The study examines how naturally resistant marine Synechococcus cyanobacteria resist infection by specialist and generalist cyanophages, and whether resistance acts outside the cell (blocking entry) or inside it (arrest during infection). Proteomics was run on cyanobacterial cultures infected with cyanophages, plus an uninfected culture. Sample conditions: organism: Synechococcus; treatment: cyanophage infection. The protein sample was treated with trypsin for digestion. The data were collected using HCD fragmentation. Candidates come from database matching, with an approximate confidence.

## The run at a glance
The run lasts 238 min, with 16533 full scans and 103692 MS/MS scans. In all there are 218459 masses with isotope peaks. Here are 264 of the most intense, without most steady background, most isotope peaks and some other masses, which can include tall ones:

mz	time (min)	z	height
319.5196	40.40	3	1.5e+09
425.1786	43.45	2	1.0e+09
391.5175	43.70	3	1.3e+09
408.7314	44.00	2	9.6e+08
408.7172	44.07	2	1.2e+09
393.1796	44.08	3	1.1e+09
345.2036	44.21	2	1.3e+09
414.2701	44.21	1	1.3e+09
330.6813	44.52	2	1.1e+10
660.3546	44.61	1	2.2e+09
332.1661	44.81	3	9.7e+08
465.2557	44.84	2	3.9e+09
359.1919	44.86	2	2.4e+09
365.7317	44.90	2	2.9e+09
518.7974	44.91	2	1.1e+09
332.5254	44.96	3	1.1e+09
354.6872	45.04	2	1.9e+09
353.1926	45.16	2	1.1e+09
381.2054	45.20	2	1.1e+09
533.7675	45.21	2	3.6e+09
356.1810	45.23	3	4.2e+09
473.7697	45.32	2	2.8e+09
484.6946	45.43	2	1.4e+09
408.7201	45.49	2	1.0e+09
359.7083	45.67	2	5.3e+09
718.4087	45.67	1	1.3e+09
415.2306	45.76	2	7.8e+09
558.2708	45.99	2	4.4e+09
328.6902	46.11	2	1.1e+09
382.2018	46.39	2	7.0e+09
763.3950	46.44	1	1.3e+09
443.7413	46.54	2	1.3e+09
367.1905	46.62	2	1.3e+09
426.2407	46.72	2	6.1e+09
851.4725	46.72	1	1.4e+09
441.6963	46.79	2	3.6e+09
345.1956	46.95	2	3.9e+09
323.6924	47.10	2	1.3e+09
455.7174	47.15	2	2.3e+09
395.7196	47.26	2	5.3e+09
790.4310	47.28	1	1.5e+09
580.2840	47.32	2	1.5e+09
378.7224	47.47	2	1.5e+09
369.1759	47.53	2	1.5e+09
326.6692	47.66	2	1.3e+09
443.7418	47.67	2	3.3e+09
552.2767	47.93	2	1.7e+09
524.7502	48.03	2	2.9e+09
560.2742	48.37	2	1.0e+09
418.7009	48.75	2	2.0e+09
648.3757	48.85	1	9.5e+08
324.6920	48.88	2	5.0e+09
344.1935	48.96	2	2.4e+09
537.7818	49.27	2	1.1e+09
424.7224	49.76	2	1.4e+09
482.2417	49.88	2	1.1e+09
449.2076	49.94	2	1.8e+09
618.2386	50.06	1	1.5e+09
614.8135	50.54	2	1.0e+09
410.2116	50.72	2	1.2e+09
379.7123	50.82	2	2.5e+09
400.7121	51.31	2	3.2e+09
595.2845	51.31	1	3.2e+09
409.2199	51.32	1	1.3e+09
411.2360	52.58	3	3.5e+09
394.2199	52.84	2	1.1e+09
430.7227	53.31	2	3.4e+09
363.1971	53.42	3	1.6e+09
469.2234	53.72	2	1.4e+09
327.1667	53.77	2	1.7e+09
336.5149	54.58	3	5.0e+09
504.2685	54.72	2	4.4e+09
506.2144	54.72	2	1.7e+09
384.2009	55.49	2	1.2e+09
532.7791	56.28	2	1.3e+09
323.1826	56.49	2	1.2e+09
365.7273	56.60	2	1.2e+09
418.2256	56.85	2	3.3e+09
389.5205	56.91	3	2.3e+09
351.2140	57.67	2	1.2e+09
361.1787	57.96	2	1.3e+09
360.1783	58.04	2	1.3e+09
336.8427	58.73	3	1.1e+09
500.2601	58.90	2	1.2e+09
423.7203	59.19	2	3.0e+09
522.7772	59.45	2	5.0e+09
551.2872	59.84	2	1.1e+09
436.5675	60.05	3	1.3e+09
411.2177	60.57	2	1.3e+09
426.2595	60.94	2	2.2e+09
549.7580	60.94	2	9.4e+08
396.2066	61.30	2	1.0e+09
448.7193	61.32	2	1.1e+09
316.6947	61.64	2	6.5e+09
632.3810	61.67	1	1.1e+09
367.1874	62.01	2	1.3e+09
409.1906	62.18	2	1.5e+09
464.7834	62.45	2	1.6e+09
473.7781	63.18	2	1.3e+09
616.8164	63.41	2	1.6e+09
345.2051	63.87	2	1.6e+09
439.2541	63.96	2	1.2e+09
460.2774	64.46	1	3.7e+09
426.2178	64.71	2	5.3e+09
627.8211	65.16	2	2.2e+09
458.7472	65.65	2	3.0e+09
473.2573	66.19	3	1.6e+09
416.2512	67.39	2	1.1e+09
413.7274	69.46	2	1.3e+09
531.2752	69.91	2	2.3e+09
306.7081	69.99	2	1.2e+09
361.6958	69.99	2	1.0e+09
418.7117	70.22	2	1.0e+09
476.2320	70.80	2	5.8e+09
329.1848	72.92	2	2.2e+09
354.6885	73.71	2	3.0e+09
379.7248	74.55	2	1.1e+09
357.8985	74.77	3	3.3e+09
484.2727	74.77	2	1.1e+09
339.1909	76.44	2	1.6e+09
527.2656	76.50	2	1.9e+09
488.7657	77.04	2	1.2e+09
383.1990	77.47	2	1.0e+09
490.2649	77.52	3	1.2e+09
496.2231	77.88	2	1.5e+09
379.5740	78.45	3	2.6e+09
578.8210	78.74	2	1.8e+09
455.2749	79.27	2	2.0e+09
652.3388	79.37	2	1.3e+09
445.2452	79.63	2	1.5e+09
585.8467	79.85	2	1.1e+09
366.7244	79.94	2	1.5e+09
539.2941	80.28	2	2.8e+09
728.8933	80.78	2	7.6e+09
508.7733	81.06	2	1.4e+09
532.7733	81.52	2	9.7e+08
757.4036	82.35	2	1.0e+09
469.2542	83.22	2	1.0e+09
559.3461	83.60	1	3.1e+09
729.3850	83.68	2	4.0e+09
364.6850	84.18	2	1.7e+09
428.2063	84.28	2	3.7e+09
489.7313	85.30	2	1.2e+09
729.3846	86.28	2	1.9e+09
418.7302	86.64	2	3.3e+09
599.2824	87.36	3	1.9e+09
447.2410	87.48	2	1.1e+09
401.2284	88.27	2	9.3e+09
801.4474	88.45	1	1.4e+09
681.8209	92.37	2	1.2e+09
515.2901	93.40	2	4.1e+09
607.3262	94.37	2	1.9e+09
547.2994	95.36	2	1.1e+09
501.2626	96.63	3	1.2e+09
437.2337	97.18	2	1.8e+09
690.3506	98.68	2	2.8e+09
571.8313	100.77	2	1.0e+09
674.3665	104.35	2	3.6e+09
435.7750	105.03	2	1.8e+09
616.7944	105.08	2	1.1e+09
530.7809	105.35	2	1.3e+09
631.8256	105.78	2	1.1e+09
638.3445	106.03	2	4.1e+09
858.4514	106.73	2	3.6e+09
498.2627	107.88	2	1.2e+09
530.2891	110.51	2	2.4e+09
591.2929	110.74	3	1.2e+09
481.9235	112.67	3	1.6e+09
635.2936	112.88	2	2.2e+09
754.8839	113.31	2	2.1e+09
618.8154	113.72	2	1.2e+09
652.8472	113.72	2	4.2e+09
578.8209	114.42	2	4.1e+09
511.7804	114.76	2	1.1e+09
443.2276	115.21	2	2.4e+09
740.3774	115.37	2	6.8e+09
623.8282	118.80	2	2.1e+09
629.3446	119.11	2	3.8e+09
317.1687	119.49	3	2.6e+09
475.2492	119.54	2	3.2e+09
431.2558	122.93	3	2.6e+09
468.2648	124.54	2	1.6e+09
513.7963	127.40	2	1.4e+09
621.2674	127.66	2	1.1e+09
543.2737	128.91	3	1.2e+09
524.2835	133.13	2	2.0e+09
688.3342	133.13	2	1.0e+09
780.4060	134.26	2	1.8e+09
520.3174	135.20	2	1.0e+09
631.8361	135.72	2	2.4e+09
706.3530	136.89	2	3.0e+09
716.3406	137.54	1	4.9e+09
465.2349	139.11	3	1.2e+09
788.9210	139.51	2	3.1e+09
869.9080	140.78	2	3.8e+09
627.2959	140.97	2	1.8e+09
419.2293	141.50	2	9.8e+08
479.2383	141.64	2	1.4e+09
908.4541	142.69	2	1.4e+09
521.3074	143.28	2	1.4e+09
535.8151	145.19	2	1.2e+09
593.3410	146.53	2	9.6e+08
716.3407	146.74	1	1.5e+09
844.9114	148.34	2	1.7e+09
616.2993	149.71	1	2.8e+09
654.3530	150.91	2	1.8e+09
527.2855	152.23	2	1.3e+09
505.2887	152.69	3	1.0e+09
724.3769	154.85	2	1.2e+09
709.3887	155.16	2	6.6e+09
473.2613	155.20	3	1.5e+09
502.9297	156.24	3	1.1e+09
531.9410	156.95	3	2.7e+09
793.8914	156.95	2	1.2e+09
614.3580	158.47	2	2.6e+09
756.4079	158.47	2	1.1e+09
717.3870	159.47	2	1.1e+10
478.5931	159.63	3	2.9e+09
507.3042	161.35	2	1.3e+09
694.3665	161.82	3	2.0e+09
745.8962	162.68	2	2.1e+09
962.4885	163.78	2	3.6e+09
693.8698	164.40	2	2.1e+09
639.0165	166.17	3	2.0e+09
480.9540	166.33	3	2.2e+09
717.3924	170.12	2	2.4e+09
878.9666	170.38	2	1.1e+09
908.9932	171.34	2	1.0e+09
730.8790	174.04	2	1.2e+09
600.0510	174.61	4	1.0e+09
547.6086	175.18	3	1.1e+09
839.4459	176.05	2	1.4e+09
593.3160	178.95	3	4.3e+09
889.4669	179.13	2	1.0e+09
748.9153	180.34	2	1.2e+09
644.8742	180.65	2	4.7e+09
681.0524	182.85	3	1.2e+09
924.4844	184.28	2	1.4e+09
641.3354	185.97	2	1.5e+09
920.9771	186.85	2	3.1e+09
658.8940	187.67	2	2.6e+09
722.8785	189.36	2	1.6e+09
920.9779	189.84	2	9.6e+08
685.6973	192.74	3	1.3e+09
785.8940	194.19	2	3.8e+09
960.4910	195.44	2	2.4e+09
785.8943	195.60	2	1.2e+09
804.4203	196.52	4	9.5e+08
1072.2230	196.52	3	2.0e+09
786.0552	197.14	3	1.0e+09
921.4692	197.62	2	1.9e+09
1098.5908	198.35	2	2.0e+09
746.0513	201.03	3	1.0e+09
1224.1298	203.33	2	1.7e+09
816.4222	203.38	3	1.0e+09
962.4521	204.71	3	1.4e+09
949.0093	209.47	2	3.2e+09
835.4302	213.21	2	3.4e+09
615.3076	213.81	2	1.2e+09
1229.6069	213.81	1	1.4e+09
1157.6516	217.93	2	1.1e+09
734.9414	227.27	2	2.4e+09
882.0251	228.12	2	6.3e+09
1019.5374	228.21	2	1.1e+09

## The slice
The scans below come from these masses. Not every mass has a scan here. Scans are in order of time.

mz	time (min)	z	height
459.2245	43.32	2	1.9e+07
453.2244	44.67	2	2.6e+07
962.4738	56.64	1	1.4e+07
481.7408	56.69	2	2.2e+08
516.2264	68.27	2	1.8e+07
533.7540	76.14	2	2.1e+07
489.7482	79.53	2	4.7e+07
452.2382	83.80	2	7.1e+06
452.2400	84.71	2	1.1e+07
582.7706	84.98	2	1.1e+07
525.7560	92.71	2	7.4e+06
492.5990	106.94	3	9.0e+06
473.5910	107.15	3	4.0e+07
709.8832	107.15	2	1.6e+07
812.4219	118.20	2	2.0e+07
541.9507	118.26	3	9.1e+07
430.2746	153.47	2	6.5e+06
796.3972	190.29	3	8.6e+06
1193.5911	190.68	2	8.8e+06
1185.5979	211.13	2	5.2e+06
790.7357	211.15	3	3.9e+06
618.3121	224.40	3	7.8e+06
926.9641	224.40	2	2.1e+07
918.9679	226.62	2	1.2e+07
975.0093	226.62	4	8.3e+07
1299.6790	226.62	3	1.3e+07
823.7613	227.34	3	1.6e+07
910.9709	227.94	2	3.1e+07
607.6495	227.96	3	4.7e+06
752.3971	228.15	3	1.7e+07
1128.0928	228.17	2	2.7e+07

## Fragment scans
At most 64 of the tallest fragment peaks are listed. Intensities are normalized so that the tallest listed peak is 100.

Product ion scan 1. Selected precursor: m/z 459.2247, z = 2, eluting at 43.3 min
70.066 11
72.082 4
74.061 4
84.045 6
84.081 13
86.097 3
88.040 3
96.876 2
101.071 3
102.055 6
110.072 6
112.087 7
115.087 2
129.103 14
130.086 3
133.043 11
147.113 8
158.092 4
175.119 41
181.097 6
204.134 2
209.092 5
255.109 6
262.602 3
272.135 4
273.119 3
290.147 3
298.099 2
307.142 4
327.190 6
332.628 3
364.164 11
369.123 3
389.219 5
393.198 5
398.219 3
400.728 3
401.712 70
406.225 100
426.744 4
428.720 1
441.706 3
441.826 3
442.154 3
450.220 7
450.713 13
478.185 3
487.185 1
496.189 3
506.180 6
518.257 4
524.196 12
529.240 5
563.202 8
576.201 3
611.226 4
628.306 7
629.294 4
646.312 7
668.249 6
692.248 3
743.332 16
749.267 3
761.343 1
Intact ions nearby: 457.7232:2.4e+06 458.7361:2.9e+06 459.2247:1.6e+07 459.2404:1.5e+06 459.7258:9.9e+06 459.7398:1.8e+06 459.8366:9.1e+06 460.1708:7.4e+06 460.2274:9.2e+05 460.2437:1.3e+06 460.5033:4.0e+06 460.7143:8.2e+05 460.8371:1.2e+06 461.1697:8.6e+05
Matched peaks:
72.082 → imm. V
84.045 → imm. E-H2O
88.040 → a1+
101.071 → imm. Q
102.055 → imm. E
112.087 → imm. R-NH3
158.092 → y1-NH3+
175.119 → y1+
255.109 → b2-NH3+
272.135 → b2+
273.119 → y2-NH3+
290.147 → y2+
389.219 → y3+
393.198 → y6-NH3++
401.712 → y6++
450.220 → precursor-H2O++
450.713 → precursor-NH3++
518.257 → y4+
529.240 → b4+
628.306 → b5+
629.294 → y5-NH3+
646.312 → y5+
743.332 → b6+
Top hit: DRQEVDR
Probability: 99%

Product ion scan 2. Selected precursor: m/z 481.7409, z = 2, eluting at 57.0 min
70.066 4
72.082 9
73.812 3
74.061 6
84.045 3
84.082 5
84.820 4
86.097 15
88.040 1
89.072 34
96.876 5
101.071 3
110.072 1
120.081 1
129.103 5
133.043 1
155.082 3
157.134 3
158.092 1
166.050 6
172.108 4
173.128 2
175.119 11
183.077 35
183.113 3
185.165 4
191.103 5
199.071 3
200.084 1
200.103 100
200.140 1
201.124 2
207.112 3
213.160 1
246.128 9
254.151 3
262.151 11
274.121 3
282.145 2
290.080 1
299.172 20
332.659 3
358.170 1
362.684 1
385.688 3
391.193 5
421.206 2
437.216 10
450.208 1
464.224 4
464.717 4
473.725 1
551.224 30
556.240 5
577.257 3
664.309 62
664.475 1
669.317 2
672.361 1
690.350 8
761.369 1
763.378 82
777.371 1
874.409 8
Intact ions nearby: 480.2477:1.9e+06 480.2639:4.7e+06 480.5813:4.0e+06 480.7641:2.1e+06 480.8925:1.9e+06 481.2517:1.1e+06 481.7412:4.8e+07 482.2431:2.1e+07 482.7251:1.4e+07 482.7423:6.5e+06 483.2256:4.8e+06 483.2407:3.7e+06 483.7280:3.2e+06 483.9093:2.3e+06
Matched peaks:
72.082 → imm. V
84.045 → imm. E-H2O
86.097 → imm. L/I
101.071 → imm. Q
133.043 → imm. C(cam)
158.092 → y1-NH3+
172.108 → a2+
175.119 → y1+
183.077 → b2-NH3+
185.165 → VL-CO internal
200.103 → b2+
213.160 → VL internal
246.128 → LC(cam)-CO internal
262.151 → y2+
274.121 → LC(cam) internal
282.145 → b3-NH3+
290.080 → C(cam)E internal
299.172 → b3+
332.659 → y5++
391.193 → y3+
437.216 → y7-H2O++
551.224 → y4+
664.309 → y5+
763.378 → y6+
874.409 → y7-NH3+
Top hit: AQVLC(cam)ESR
Probability: 99%

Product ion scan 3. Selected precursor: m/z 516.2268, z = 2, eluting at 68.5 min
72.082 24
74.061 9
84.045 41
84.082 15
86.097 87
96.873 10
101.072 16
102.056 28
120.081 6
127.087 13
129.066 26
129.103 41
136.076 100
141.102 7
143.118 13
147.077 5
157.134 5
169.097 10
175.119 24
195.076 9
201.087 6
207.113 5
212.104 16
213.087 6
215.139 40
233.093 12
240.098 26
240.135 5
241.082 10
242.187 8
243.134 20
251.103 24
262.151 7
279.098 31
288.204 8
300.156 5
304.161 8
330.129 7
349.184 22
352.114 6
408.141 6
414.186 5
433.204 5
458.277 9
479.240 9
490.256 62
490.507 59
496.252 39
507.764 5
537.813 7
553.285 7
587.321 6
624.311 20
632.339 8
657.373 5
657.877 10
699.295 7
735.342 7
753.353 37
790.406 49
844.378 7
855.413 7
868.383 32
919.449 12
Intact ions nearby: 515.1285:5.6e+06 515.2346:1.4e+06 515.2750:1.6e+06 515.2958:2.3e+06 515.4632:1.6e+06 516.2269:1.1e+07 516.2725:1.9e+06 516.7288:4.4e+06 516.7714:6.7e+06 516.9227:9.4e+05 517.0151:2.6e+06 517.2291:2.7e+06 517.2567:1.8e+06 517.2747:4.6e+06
Matched peaks:
84.045 → imm. E-H2O
101.072 → imm. Q
102.056 → imm. E
120.081 → imm. F
136.076 → imm. Y
175.119 → y1+
251.103 → a2+
262.151 → y2+
279.098 → b2+
349.184 → y3+
408.141 → b3+
496.252 → y4+
624.311 → y5+
735.342 → y6-H2O+
753.353 → y6+
868.383 → y7+
Top hit: YDEQFSSR
Probability: 99%

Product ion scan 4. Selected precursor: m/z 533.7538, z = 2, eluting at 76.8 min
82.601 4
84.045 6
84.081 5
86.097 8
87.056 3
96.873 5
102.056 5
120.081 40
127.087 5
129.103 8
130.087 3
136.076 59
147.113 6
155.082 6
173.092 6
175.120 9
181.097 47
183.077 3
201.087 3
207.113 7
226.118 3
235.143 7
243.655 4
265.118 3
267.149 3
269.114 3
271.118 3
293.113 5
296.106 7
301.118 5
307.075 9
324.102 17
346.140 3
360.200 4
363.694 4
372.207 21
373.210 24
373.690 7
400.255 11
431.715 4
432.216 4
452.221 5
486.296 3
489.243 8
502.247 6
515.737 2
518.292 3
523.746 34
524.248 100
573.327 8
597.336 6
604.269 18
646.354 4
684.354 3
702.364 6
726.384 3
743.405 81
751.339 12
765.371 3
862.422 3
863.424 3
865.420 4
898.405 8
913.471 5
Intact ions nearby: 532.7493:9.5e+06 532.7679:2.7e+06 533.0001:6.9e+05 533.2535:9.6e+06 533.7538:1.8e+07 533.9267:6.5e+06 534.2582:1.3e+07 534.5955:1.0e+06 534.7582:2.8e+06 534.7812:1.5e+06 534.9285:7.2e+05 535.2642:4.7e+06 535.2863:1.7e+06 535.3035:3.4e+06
Matched peaks:
84.045 → imm. E-H2O
86.097 → imm. L/I
102.056 → imm. E
136.076 → imm. Y
175.120 → y1+
296.106 → a2+
324.102 → b2+
363.694 → y6-NH3++
372.207 → y6++
452.221 → y7++
518.292 → y4+
646.354 → y5+
726.384 → y6-NH3+
743.405 → y6+
Top hit: YC(cam)PQETLR
Probability: 95%

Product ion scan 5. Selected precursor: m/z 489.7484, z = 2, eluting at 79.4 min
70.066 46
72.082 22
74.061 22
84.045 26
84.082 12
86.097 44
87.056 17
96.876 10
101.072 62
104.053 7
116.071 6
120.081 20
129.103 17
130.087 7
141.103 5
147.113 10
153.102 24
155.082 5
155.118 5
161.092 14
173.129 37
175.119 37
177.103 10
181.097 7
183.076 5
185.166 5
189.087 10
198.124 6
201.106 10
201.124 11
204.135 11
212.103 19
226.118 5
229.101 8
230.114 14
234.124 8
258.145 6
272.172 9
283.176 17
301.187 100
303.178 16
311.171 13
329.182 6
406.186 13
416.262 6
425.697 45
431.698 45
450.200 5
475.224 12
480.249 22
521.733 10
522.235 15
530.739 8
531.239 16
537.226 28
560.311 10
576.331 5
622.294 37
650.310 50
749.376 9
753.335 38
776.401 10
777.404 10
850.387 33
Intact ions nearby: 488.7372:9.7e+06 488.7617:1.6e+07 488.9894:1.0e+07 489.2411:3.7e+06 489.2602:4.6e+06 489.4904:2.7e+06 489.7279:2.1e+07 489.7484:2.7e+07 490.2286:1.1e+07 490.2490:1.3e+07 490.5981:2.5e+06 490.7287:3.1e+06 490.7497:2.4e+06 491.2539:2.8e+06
Matched peaks:
72.082 → imm. V
74.061 → imm. T
86.097 → imm. L/I
101.072 → a2+
104.053 → imm. M
175.119 → y1+
212.103 → b3-H2O+
230.114 → b3+
301.187 → a4+
311.171 → b4-H2O+
329.182 → b4+
406.186 → y3+
537.226 → y4+
650.310 → y5+
749.376 → y6+
Top hit: GATVIMAC(cam)R
Probability: 99%

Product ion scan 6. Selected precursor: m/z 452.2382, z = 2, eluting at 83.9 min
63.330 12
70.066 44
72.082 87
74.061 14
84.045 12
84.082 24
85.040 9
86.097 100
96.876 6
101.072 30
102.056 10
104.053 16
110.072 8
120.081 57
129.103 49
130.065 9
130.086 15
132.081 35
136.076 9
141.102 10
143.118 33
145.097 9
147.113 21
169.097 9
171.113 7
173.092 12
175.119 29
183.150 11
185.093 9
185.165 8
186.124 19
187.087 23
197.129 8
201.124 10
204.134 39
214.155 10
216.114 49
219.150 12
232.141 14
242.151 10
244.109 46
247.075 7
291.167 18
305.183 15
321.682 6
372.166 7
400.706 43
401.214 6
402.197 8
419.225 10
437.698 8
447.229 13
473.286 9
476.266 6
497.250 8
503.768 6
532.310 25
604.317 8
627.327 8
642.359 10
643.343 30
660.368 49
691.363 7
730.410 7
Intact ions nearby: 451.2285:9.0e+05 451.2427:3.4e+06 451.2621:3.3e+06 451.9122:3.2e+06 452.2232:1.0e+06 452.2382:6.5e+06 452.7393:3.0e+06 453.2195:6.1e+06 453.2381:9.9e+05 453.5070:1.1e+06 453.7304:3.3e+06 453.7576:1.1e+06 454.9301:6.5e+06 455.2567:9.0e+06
Matched peaks:
72.082 → imm. V
84.045 → imm. Q-NH3
86.097 → imm. L/I
101.072 → imm. Q
104.053 → imm. M
175.119 → y1+
247.075 → b2+
473.286 → y4+
Top hit: MDAIQVAR
Probability: 80%

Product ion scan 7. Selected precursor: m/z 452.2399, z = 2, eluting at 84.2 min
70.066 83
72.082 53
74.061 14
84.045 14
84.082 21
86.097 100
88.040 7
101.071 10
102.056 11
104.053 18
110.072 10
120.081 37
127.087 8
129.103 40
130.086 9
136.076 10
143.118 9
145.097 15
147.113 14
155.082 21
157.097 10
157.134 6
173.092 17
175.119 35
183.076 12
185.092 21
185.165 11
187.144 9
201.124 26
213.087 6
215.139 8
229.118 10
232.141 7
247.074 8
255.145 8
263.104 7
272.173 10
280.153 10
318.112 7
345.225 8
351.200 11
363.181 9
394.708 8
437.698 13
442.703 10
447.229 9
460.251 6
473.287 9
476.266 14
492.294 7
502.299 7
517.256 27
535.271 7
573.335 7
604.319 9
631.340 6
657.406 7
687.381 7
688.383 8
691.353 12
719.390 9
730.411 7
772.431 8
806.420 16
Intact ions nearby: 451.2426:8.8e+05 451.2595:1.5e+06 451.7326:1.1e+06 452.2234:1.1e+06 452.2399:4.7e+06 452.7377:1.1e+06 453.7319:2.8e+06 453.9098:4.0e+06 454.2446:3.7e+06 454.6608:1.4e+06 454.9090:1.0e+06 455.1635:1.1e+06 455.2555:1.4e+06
Matched peaks:
72.082 → imm. V
84.045 → imm. Q-NH3
86.097 → imm. L/I
88.040 → imm. D
101.071 → imm. Q
104.053 → imm. M
175.119 → y1+
247.074 → b2+
318.112 → b3+
345.225 → y3+
473.287 → y4+
657.406 → y6+
772.431 → y7+
Top hit: MDAIQVAR
Probability: 90%

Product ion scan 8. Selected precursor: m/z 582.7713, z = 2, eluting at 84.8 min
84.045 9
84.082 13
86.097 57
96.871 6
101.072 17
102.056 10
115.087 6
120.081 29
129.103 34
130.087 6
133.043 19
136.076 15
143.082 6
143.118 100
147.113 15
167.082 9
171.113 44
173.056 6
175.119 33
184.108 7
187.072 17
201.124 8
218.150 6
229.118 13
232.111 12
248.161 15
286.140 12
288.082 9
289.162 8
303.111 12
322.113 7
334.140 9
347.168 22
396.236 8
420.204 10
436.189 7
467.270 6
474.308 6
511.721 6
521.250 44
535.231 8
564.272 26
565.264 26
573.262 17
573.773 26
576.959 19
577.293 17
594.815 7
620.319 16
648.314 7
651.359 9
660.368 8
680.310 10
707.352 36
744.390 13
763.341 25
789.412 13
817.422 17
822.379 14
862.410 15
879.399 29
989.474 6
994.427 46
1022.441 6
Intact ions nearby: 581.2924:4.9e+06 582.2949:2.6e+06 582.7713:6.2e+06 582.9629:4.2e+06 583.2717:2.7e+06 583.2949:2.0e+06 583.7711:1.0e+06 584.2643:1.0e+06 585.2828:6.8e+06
Matched peaks:
86.097 → imm. L/I
143.118 → a2+
171.113 → b2+
173.056 → DG internal
175.119 → y1+
201.124 → VT internal
229.118 → LD internal
286.140 → b3+
288.082 → DGD internal
289.162 → y2+
420.204 → y3+
521.250 → y4+
620.319 → y5+
707.352 → y6+
822.379 → y7+
879.399 → y8+
994.427 → y9+
Top hit: GLDGDSVTMNR
Probability: 99%

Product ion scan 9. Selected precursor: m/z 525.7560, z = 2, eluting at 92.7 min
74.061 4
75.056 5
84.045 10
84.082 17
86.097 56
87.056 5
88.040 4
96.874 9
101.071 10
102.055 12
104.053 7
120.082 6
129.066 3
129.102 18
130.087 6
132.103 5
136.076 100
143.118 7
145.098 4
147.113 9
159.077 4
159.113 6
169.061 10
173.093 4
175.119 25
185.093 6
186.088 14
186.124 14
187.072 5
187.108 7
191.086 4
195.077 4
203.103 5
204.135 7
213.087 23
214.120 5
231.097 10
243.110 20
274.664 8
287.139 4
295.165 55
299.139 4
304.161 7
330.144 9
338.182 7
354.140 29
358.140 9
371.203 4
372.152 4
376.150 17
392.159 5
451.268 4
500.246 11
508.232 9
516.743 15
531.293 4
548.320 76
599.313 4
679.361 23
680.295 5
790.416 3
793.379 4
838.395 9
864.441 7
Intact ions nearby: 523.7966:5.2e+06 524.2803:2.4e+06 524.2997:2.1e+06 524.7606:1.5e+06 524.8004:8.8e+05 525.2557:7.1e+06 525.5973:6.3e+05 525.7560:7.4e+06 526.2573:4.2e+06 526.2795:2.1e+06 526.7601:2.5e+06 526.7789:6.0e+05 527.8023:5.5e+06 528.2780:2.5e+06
Matched peaks:
84.045 → imm. E-H2O
86.097 → imm. L/I
101.071 → imm. Q
102.055 → a1+
104.053 → imm. M
136.076 → imm. Y
159.077 → a2+
169.061 → b2-H2O+
175.119 → y1+
186.088 → GQ internal
187.072 → b2+
243.110 → GGQ internal
274.664 → y4++
338.182 → y2+
354.140 → b4-H2O+
372.152 → b4+
451.268 → y3+
531.293 → y4-NH3+
548.320 → y4+
679.361 → y5+
864.441 → y7+
Top hit: EGGQMPLYR
Probability: 99%

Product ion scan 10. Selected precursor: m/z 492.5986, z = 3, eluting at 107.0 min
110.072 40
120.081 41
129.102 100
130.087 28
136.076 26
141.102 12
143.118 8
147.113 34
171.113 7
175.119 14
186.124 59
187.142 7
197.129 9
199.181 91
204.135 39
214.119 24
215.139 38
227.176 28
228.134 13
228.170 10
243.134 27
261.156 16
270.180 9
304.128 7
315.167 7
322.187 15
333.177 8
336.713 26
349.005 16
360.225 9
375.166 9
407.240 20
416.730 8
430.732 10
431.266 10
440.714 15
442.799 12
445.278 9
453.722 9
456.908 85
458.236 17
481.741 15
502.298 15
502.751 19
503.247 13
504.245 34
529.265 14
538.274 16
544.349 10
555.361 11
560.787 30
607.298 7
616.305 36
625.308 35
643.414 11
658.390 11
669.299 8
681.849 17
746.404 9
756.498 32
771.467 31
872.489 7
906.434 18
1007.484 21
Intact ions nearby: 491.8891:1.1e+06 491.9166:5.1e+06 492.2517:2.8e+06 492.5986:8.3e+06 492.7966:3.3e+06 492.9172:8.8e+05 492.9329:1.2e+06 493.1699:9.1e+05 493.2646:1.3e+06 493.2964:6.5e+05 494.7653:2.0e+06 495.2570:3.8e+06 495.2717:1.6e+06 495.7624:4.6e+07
Matched peaks:
129.102 → y1-H2O+
130.087 → y1-NH3+
147.113 → y1+
186.124 → y2-H2O+
199.181 → a2+
204.135 → y2+
227.176 → b2+
315.167 → y3-H2O+
333.177 → y3+
453.722 → y7++
504.245 → y8++
560.787 → y9++
616.305 → y10-H2O++
625.308 → y10++
681.849 → y11++
746.404 → y6+
906.434 → y7+
1007.484 → y8+
Top hit: LLELTC(cam)EK(cam)VEGK
Probability: 60%
Other contenders: LLELTC(cam)E(cam)KVEGK - 15%

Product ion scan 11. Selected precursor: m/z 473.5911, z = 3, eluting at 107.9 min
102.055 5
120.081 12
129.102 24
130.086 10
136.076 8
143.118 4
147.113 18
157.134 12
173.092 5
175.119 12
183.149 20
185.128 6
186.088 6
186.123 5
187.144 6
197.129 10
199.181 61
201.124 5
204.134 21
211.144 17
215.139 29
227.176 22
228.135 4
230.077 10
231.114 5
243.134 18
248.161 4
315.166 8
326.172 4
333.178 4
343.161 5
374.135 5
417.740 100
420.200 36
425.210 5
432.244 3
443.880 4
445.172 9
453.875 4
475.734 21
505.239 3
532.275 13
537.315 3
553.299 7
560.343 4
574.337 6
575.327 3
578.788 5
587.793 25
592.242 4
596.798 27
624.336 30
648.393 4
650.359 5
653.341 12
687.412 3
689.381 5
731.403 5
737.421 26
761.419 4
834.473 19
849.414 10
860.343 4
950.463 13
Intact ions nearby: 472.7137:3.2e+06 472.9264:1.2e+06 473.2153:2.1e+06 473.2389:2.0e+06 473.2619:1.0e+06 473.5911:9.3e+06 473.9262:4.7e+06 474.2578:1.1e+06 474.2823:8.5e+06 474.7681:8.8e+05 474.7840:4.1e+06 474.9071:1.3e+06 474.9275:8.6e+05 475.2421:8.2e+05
Matched peaks:
102.055 → imm. E
129.102 → y1-H2O+
130.086 → y1-NH3+
147.113 → y1+
186.123 → y2-H2O+
199.181 → a2+
204.134 → y2+
227.176 → b2+
315.166 → y3-H2O+
333.178 → y3+
425.210 → y7++
432.244 → y4+
475.734 → y8++
532.275 → y9++
560.343 → y5+
587.793 → y10-H2O++
596.798 → y10++
653.341 → y11++
689.381 → y6+
849.414 → y7+
950.463 → y8+
Top hit: LLELTC(cam)EKVEGK
Probability: 99%

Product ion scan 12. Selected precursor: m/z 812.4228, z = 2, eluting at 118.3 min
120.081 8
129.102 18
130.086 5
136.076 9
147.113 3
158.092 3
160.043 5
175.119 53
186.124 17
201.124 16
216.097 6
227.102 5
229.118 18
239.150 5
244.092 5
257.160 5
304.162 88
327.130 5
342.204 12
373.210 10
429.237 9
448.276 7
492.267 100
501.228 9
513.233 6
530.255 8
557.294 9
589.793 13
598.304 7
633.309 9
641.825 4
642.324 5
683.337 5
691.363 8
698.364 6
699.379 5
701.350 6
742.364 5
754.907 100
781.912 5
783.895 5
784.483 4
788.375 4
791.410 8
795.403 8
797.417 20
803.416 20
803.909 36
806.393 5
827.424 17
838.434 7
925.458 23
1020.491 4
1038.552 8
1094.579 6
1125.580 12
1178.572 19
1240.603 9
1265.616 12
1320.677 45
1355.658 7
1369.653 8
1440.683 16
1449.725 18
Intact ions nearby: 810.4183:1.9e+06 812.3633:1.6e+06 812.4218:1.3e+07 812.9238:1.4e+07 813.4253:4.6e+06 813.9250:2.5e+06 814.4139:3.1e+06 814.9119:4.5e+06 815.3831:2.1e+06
Matched peaks:
158.092 → y1-NH3+
175.119 → y1+
201.124 → a2+
227.102 → PE internal
229.118 → b2+
304.162 → y2+
342.204 → b3+
429.237 → b4+
492.267 → y8++
513.233 → y4-NH3+
530.255 → y4+
589.793 → y10-NH3++
598.304 → y10++
633.309 → y11-NH3++
641.825 → y11++
642.324 → y11++ M+1
698.364 → y12++
754.907 → y13++
797.417 → b7+
803.416 → precursor-H2O++
803.909 → precursor-NH3++
827.424 → y7+
1094.579 → b10+
1178.572 → y10-NH3+
1265.616 → y11-NH3+
1320.677 → b12+
1449.725 → b13+
Top hit: DILSPDRPLSPEER
Probability: 99%

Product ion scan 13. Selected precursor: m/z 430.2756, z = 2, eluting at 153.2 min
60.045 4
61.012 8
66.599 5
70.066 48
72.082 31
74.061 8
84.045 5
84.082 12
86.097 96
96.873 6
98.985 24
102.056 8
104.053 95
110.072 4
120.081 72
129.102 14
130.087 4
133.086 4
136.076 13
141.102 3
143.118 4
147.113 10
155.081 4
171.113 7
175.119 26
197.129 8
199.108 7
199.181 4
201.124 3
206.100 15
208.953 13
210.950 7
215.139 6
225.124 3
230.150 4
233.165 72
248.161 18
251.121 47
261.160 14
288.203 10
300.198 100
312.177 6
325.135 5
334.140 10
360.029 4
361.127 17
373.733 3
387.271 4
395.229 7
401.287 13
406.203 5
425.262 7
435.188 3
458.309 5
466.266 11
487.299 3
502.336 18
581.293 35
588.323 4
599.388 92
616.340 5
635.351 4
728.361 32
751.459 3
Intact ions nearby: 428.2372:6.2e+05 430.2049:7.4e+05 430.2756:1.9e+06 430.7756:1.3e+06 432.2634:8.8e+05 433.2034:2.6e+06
Matched peaks:
70.066 → imm. P
74.061 → imm. T
86.097 → imm. L/I
120.081 → imm. F
171.113 → PT-CO internal
175.119 → y1+
197.129 → TL-H2O internal
199.108 → PT internal
215.139 → TL internal
233.165 → a2+
261.160 → b2+
288.203 → y2+
300.198 → y5++
373.733 → y6++
401.287 → y3+
502.336 → y4+
599.388 → y5+
Top hit: LFPTLIR
Probability: 90%
Another precursor seems to contribute: MFDAFTK, 2+, precursor 430.21. Ions: y1+ 147.113, y2+ 248.161, y3+ 395.229, y4+ 466.266, y5+ 581.293, y6+ 728.361

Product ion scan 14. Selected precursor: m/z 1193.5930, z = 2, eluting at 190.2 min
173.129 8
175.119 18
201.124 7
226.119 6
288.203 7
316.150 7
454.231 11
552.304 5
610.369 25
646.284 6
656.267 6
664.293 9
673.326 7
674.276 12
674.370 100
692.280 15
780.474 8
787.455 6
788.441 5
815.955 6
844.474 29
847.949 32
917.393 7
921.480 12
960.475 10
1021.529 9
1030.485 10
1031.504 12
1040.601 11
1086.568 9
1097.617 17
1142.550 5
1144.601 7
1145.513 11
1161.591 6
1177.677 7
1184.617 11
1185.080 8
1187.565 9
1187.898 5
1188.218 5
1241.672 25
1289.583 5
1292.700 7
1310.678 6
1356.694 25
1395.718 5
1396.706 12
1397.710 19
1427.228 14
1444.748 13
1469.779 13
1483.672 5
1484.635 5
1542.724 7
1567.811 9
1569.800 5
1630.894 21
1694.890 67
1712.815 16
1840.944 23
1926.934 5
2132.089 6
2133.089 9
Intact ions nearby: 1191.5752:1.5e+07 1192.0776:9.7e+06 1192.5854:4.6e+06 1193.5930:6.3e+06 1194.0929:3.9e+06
Matched peaks:
175.119 → y1+
226.119 → PQ internal
288.203 → y2+
454.231 → PQLD internal
610.369 → y6-CH4SO+
674.276 → b7-H2O+
674.370 → y6+
780.474 → y8-CH4SO+
787.455 → y7+
815.955 → y17-CH4SO++
844.474 → y8+
847.949 → y17++
917.393 → b9+
921.480 → y18++
1030.485 → b10+
1040.601 → y10+
1097.617 → y11+
1145.513 → b11+
1161.591 → precursor-CH4SO++
1177.677 → y13-CH4SO+
1185.080 → precursor-NH3++
1241.672 → y13+
1292.700 → y14-CH4SO+
1356.694 → y14+
1469.779 → y15+
1542.724 → b16+
1630.894 → y17-CH4SO+
1694.890 → y17+
1712.815 → b18+
Top hit: LGDDGSFPQLDGSGPVGIPM(ox)AALR
Probability: 99%

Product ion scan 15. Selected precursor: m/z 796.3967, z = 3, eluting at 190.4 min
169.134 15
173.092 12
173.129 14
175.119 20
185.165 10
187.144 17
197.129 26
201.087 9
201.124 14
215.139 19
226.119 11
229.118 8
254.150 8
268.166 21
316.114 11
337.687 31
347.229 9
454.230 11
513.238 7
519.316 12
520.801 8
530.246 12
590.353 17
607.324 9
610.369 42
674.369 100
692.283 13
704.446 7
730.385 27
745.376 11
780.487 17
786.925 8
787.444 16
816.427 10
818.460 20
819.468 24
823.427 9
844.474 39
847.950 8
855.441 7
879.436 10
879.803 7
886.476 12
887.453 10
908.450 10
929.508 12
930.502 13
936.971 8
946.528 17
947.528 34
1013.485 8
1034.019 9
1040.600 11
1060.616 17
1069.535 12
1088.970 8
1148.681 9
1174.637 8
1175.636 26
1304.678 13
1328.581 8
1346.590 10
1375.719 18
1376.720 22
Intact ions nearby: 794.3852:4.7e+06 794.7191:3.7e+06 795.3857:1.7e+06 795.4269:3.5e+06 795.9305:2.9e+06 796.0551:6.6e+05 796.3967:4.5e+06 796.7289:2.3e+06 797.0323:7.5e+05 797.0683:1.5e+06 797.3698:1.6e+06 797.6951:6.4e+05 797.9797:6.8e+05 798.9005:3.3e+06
Matched peaks:
175.119 → y1+
254.150 → GPV internal
268.166 → GIP internal
337.687 → y6++
454.230 → PQLD internal
520.801 → y10++
610.369 → y6-CH4SO+
674.369 → y6+
787.444 → y7+
844.474 → y8+
847.950 → y17++
1040.600 → y10+
1328.581 → b14-H2O+
1346.590 → b14+
Top hit: LGDDGSFPQLDGSGPVGIPM(ox)AALR picked at isotope +1
Probability: 85%

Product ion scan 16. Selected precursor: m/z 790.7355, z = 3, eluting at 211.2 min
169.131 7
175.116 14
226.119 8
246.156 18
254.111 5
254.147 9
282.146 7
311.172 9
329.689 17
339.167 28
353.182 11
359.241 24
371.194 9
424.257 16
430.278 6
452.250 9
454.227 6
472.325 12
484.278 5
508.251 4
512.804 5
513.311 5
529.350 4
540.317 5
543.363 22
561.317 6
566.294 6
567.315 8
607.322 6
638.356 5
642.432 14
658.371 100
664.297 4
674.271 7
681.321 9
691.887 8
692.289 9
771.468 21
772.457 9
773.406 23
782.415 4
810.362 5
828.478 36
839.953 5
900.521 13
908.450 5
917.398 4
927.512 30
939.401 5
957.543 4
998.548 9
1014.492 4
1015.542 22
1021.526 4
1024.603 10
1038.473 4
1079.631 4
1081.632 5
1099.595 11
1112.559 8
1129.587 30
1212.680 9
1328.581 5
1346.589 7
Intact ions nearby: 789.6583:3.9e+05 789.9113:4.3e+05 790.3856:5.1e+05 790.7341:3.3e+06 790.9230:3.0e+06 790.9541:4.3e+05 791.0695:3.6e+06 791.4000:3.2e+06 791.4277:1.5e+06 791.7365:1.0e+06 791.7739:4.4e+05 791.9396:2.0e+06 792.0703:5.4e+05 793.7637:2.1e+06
Against scan 14, the neutral mass is about 15.99 Da lighter. Shared peaks include that scan's b9+ and y1+. Moved by the same mass, divided by the ion's charge: that scan's y6+ to 658.371, y8+ to 828.478, y10+ to 1024.603, y17++ to 839.953.
Matched peaks:
175.116 → y1+
311.172 → GPVG internal
329.689 → y6++
359.241 → y3+
430.278 → y4+
454.227 → PQLD internal
512.804 → y10++
561.317 → y5+
658.371 → y6+
664.297 → a7+
692.289 → b7+
782.415 → y16-H2O++
828.478 → y8+
839.953 → y17++
917.398 → b9+
1024.603 → y10+
1328.581 → b14-H2O+
1346.589 → b14+
Top hit: LGDDGSFPQLDGSGPVGIPMAALR
Probability: 90%

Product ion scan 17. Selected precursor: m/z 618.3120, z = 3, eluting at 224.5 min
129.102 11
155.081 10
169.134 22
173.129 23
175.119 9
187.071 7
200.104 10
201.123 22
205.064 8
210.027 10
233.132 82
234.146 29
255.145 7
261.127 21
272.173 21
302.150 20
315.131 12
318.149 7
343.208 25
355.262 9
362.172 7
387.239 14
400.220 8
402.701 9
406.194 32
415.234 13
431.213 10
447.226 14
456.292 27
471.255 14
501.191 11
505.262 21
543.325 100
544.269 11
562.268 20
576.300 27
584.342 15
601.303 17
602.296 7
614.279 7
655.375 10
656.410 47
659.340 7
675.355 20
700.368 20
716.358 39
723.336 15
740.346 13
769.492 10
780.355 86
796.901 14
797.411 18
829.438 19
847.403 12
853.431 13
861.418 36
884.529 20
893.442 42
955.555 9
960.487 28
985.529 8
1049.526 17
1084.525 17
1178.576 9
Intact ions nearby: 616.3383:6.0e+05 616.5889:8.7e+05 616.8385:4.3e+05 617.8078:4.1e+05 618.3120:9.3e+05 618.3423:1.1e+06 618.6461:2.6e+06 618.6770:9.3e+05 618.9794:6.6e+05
Matched peaks:
129.102 → y1-H2O+
155.081 → PG internal
187.071 → EG internal
205.064 → GM(ox) internal
233.132 → a2+
234.146 → y2+
261.127 → b2+
302.150 → PGF internal
318.149 → IGM(ox) internal
362.172 → y7++
406.194 → y4+
415.234 → IPGF internal
447.226 → y9++
505.262 → y5+
562.268 → b5+
576.300 → y6+
601.303 → PGFIEG internal
659.340 → y7-CH4SO+
675.355 → b6+
716.358 → y8-CH4SO+
723.336 → y7+
780.355 → y8+
796.901 → y16++
829.438 → y9-CH4SO+
861.418 → b8+
893.442 → y9+
960.487 → b9+
985.529 → y11-CH4SO+
1049.526 → y11+
1178.576 → y12+
Top hit: M(ox)IPGFIEGVIGM(ox)AVGDSK
Probability: 99%

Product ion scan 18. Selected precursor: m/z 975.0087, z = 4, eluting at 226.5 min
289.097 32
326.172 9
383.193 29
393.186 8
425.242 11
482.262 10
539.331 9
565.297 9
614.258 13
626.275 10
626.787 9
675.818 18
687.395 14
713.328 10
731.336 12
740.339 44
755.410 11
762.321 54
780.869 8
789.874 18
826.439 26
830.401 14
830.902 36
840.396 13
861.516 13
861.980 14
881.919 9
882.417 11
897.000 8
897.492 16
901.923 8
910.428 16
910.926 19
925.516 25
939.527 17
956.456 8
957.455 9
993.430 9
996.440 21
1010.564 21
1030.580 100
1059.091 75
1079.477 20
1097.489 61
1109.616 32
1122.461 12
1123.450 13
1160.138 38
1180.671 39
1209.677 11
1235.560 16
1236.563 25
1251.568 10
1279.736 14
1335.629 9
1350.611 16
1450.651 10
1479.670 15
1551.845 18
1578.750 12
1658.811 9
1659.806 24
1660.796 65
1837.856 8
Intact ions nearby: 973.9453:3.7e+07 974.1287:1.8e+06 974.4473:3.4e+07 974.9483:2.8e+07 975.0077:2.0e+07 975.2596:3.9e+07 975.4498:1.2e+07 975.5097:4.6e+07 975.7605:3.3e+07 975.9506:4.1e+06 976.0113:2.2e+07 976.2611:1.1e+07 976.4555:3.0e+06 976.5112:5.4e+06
Matched peaks:
383.193 → PGVE internal
393.186 → b4+
482.262 → PGVEV internal
539.331 → y5+
626.275 → b12++
675.818 → b13++
687.395 → y22+++
731.336 → b14-H2O++
740.339 → b14++
755.410 → y7+
780.869 → b15-H2O++
789.874 → b15++
826.439 → y8+
840.396 → b16++
881.919 → b17-H2O++
882.417 → b17-H2O++ M+1
897.000 → y19++
910.428 → b18-H2O++
910.926 → b18-H2O++ M+1
925.516 → y20++
939.527 → y9+
996.440 → b9+
1010.564 → y10+
1030.580 → y22++
1059.091 → y23++
1079.477 → b10-H2O+
1097.489 → b10+
1109.616 → y24++
1160.138 → y25++
1180.671 → y12+
1209.677 → y26++
1251.568 → b12+
1279.736 → y13+
1350.611 → b13+
1479.670 → b14+
1551.845 → y16+
1578.750 → b15+
1837.856 → b18+
Top hit: TPGHPETFETPGVEVTTGPLGAGISNAVGLAIAESHLAAK
Probability: 99%

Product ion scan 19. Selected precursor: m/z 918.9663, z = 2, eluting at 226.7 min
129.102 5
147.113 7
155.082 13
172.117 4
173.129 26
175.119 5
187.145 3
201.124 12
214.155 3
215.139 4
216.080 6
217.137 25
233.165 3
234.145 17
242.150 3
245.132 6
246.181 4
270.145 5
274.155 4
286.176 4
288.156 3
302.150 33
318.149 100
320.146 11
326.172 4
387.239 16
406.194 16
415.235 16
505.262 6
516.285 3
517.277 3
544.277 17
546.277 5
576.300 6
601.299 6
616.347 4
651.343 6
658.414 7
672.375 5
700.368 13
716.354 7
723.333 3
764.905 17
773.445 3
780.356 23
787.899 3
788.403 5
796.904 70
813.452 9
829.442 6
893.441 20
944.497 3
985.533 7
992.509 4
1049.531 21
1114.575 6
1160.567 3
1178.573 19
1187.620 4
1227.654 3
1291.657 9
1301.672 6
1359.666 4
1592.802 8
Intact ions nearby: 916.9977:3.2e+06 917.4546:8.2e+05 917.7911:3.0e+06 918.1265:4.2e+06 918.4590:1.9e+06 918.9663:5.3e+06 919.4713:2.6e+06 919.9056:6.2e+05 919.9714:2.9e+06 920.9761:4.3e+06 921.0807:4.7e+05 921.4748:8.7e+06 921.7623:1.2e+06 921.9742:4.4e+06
Compared with scan 17, this peptide measures about 16.00 Da lighter. Recurring here: scan 17's y5+, y6+, y7+, y8+, y9+, y11+, y12+ and y16++. Shifted by that mass: scan 17's b2+ to 245.132, b5+ to 546.277, b9+ to 944.497.
Matched peaks:
129.102 → y1-H2O+
147.113 → y1+
155.082 → PG internal
217.137 → a2+
234.145 → y2+
245.132 → b2+
302.150 → PGF internal
318.149 → IGM(ox) internal
406.194 → y4+
415.235 → IPGF internal
505.262 → y5+
544.277 → PGFIE internal
546.277 → b5+
576.300 → y6+
601.299 → PGFIEG internal
716.354 → y8-CH4SO+
723.333 → y7+
764.905 → y16-CH4SO++
780.356 → y8+
787.899 → y16-H2O++
788.403 → b7+
796.904 → y16++
829.442 → y9-CH4SO+
893.441 → y9+
944.497 → b9+
985.533 → y11-CH4SO+
992.509 → y10+
1049.531 → y11+
1114.575 → y12-CH4SO+
1160.567 → y12-H2O+
1178.573 → y12+
1227.654 → y13-CH4SO+
1291.657 → y13+
1592.802 → y16+
Top hit: MIPGFIEGVIGM(ox)AVGDSK
Probability: 99%

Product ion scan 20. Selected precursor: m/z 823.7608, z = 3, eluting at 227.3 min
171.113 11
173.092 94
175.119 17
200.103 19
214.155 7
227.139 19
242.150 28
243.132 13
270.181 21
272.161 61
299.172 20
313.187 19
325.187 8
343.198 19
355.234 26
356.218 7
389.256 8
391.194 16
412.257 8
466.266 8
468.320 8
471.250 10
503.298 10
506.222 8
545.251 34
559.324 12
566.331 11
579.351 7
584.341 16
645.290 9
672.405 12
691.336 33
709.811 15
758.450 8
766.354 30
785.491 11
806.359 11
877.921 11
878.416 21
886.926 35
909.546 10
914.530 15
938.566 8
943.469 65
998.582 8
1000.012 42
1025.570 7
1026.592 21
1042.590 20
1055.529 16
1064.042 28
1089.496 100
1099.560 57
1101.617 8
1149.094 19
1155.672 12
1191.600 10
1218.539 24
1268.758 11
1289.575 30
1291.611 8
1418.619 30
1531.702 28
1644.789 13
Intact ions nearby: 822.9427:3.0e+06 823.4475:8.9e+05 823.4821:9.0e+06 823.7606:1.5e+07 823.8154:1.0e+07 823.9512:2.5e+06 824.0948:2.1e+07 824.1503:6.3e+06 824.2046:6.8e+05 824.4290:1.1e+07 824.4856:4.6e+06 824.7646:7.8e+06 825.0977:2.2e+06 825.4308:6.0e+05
Matched peaks:
171.113 → AV internal
173.092 → b2+
175.119 → y1+
200.103 → AQ internal
214.155 → QL-CO internal
242.150 → QL internal
243.132 → LE internal
272.161 → b3+
299.172 → VAQ internal
313.187 → AQL internal
325.187 → b4-H2O+
343.198 → b4+
355.234 → QLL internal
356.218 → ILE internal
391.194 → y3+
412.257 → VAQL internal
468.320 → LLQI internal
506.222 → y4+
545.251 → y9++
566.331 → b6-H2O+
584.341 → b6+
645.290 → y11++
691.336 → y6+
709.811 → y12++
766.354 → y13++
806.359 → y7+
877.921 → y15-H2O++
878.416 → y15-NH3++
886.926 → y15++
938.566 → b9+
943.469 → y16++
1000.012 → y17++
1055.529 → y18-NH3++
1064.042 → y18++
1089.496 → y9+
1099.560 → y19++
1149.094 → y20++
1218.539 → y10+
1289.575 → y11+
1418.619 → y12+
1531.702 → y13+
1644.789 → y14+
Top hit: TAVAQLLQILEAEPWDGKDTDR
Probability: 99%

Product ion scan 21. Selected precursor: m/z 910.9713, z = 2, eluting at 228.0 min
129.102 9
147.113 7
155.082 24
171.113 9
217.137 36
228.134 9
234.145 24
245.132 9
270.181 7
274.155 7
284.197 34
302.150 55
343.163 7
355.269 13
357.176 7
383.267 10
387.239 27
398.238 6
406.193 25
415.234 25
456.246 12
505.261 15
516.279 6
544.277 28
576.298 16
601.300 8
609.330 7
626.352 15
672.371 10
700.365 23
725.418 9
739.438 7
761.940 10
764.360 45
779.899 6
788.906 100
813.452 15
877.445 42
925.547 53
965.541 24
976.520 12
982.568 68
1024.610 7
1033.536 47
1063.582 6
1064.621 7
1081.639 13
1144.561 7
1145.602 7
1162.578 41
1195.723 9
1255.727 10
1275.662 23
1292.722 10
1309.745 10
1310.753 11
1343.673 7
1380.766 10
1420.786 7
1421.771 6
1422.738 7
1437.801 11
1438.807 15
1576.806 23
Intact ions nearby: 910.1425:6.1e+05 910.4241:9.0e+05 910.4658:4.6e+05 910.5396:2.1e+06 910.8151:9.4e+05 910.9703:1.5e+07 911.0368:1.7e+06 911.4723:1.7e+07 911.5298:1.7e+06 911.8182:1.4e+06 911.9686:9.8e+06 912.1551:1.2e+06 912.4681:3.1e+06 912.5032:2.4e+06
Compared with scan 19, the neutral mass is about 15.99 Da lighter. Shared peaks include that scan's b2+, y1+, y2+, y4+, y5+ and y6+. Shifted by that mass: scan 19's y8+ to 764.360, y9+ to 877.445, y10+ to 976.520, y11+ to 1033.536, y12+ to 1162.578.
Matched peaks:
129.102 → y1-H2O+
147.113 → y1+
155.082 → PG internal
171.113 → IG internal
217.137 → a2+
228.134 → AVG internal
234.145 → y2+
245.132 → b2+
270.181 → GVI internal
302.150 → PGF internal
343.163 → AVGD internal
406.193 → y4+
415.234 → IPGF internal
505.261 → y5+
544.277 → PGFIE internal
576.298 → y6+
601.300 → PGFIEG internal
764.360 → y8+
779.899 → y16-H2O++
788.906 → y16++
877.445 → y9+
976.520 → y10+
1033.536 → y11+
1144.561 → y12-H2O+
1162.578 → y12+
1275.662 → y13+
1422.738 → y14+
1576.806 → y16+
Top hit: MIPGFIEGVIGMAVGDSK
Probability: 99%

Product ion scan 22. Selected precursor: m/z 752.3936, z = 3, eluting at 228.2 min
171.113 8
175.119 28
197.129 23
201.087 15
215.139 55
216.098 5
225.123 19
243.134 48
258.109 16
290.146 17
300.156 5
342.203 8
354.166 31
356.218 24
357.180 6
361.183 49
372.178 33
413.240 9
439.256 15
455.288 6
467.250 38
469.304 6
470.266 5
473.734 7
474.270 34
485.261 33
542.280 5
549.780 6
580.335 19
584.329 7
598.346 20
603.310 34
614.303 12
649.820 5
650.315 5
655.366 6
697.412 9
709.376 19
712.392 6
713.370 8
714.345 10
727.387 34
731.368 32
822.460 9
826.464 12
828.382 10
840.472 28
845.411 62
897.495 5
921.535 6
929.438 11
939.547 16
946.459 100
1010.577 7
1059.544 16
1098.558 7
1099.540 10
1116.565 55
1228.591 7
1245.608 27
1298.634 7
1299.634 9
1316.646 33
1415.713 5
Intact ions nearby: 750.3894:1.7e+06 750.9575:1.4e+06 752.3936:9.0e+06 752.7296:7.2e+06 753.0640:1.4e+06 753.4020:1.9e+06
Matched peaks:
171.113 → VA internal
175.119 → y1+
201.087 → AE internal
215.139 → a2+
216.098 → TN internal
225.123 → b2-H2O+
243.134 → b2+
258.109 → QE internal
290.146 → y2+
300.156 → VAE internal
342.203 → ELV internal
354.166 → b3-H2O+
356.218 → IEI internal
357.180 → y6-H2O++
361.183 → y3+
372.178 → b3+
413.240 → ELVA internal
455.288 → IELV internal
467.250 → b4-H2O+
469.304 → IEII internal
473.734 → y8++
474.270 → y4+
485.261 → b4+
549.780 → y10-H2O++
580.335 → b5-H2O+
598.346 → b5+
603.310 → y5+
614.303 → y11-H2O++
649.820 → y12-H2O++
650.315 → y12-NH3++
709.376 → b6-H2O+
714.345 → y6-NH3+
727.387 → b6+
731.368 → y6+
822.460 → b7-H2O+
828.382 → y7-NH3+
840.472 → b7+
845.411 → y7+
921.535 → b8-H2O+
929.438 → y8-NH3+
939.547 → b8+
946.459 → y8+
1010.577 → b9+
1059.544 → y9+
1098.558 → y10-H2O+
1099.540 → y10-NH3+
1116.565 → y10+
1228.591 → y11-NH3+
1245.608 → y11+
1298.634 → y12-H2O+
1299.634 → y12-H2O+ M+1
1316.646 → y12+
1415.713 → y13+
Top hit: EIEIIELVAEGLTNQEIADR
Probability: 90%

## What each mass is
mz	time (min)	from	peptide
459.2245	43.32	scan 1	DRQEVDR
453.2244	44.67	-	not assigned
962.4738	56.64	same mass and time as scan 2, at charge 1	AQVLC(cam)ESR
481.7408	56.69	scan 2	AQVLC(cam)ESR
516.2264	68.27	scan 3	YDEQFSSR
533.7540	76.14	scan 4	YC(cam)PQETLR
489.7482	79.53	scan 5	GATVIMAC(cam)R
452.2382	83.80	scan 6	MDAIQVAR (uncertain)
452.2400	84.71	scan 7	MDAIQVAR
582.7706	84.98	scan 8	GLDGDSVTMNR
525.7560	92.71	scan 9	EGGQMPLYR
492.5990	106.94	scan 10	LLELTC(cam)EK(cam)VEGK (uncertain)
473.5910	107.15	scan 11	LLELTC(cam)EKVEGK
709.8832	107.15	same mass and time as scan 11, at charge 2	LLELTC(cam)EKVEGK
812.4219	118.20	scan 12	DILSPDRPLSPEER
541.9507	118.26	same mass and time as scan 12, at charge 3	DILSPDRPLSPEER
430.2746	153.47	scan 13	LFPTLIR
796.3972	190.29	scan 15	LGDDGSFPQLDGSGPVGIPM(ox)AALR picked at isotope +1
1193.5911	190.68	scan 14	LGDDGSFPQLDGSGPVGIPM(ox)AALR
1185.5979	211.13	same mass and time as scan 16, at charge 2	LGDDGSFPQLDGSGPVGIPMAALR
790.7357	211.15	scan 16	LGDDGSFPQLDGSGPVGIPMAALR
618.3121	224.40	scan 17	M(ox)IPGFIEGVIGM(ox)AVGDSK
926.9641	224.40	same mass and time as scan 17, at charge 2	M(ox)IPGFIEGVIGM(ox)AVGDSK
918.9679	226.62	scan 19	MIPGFIEGVIGM(ox)AVGDSK
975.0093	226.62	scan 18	TPGHPETFETPGVEVTTGPLGAGISNAVGLAIAESHLAAK
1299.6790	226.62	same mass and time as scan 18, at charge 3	TPGHPETFETPGVEVTTGPLGAGISNAVGLAIAESHLAAK
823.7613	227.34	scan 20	TAVAQLLQILEAEPWDGKDTDR
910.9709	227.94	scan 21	MIPGFIEGVIGMAVGDSK
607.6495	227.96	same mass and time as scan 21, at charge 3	MIPGFIEGVIGMAVGDSK
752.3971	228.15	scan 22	EIEIIELVAEGLTNQEIADR
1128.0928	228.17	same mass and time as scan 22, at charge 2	EIEIIELVAEGLTNQEIADR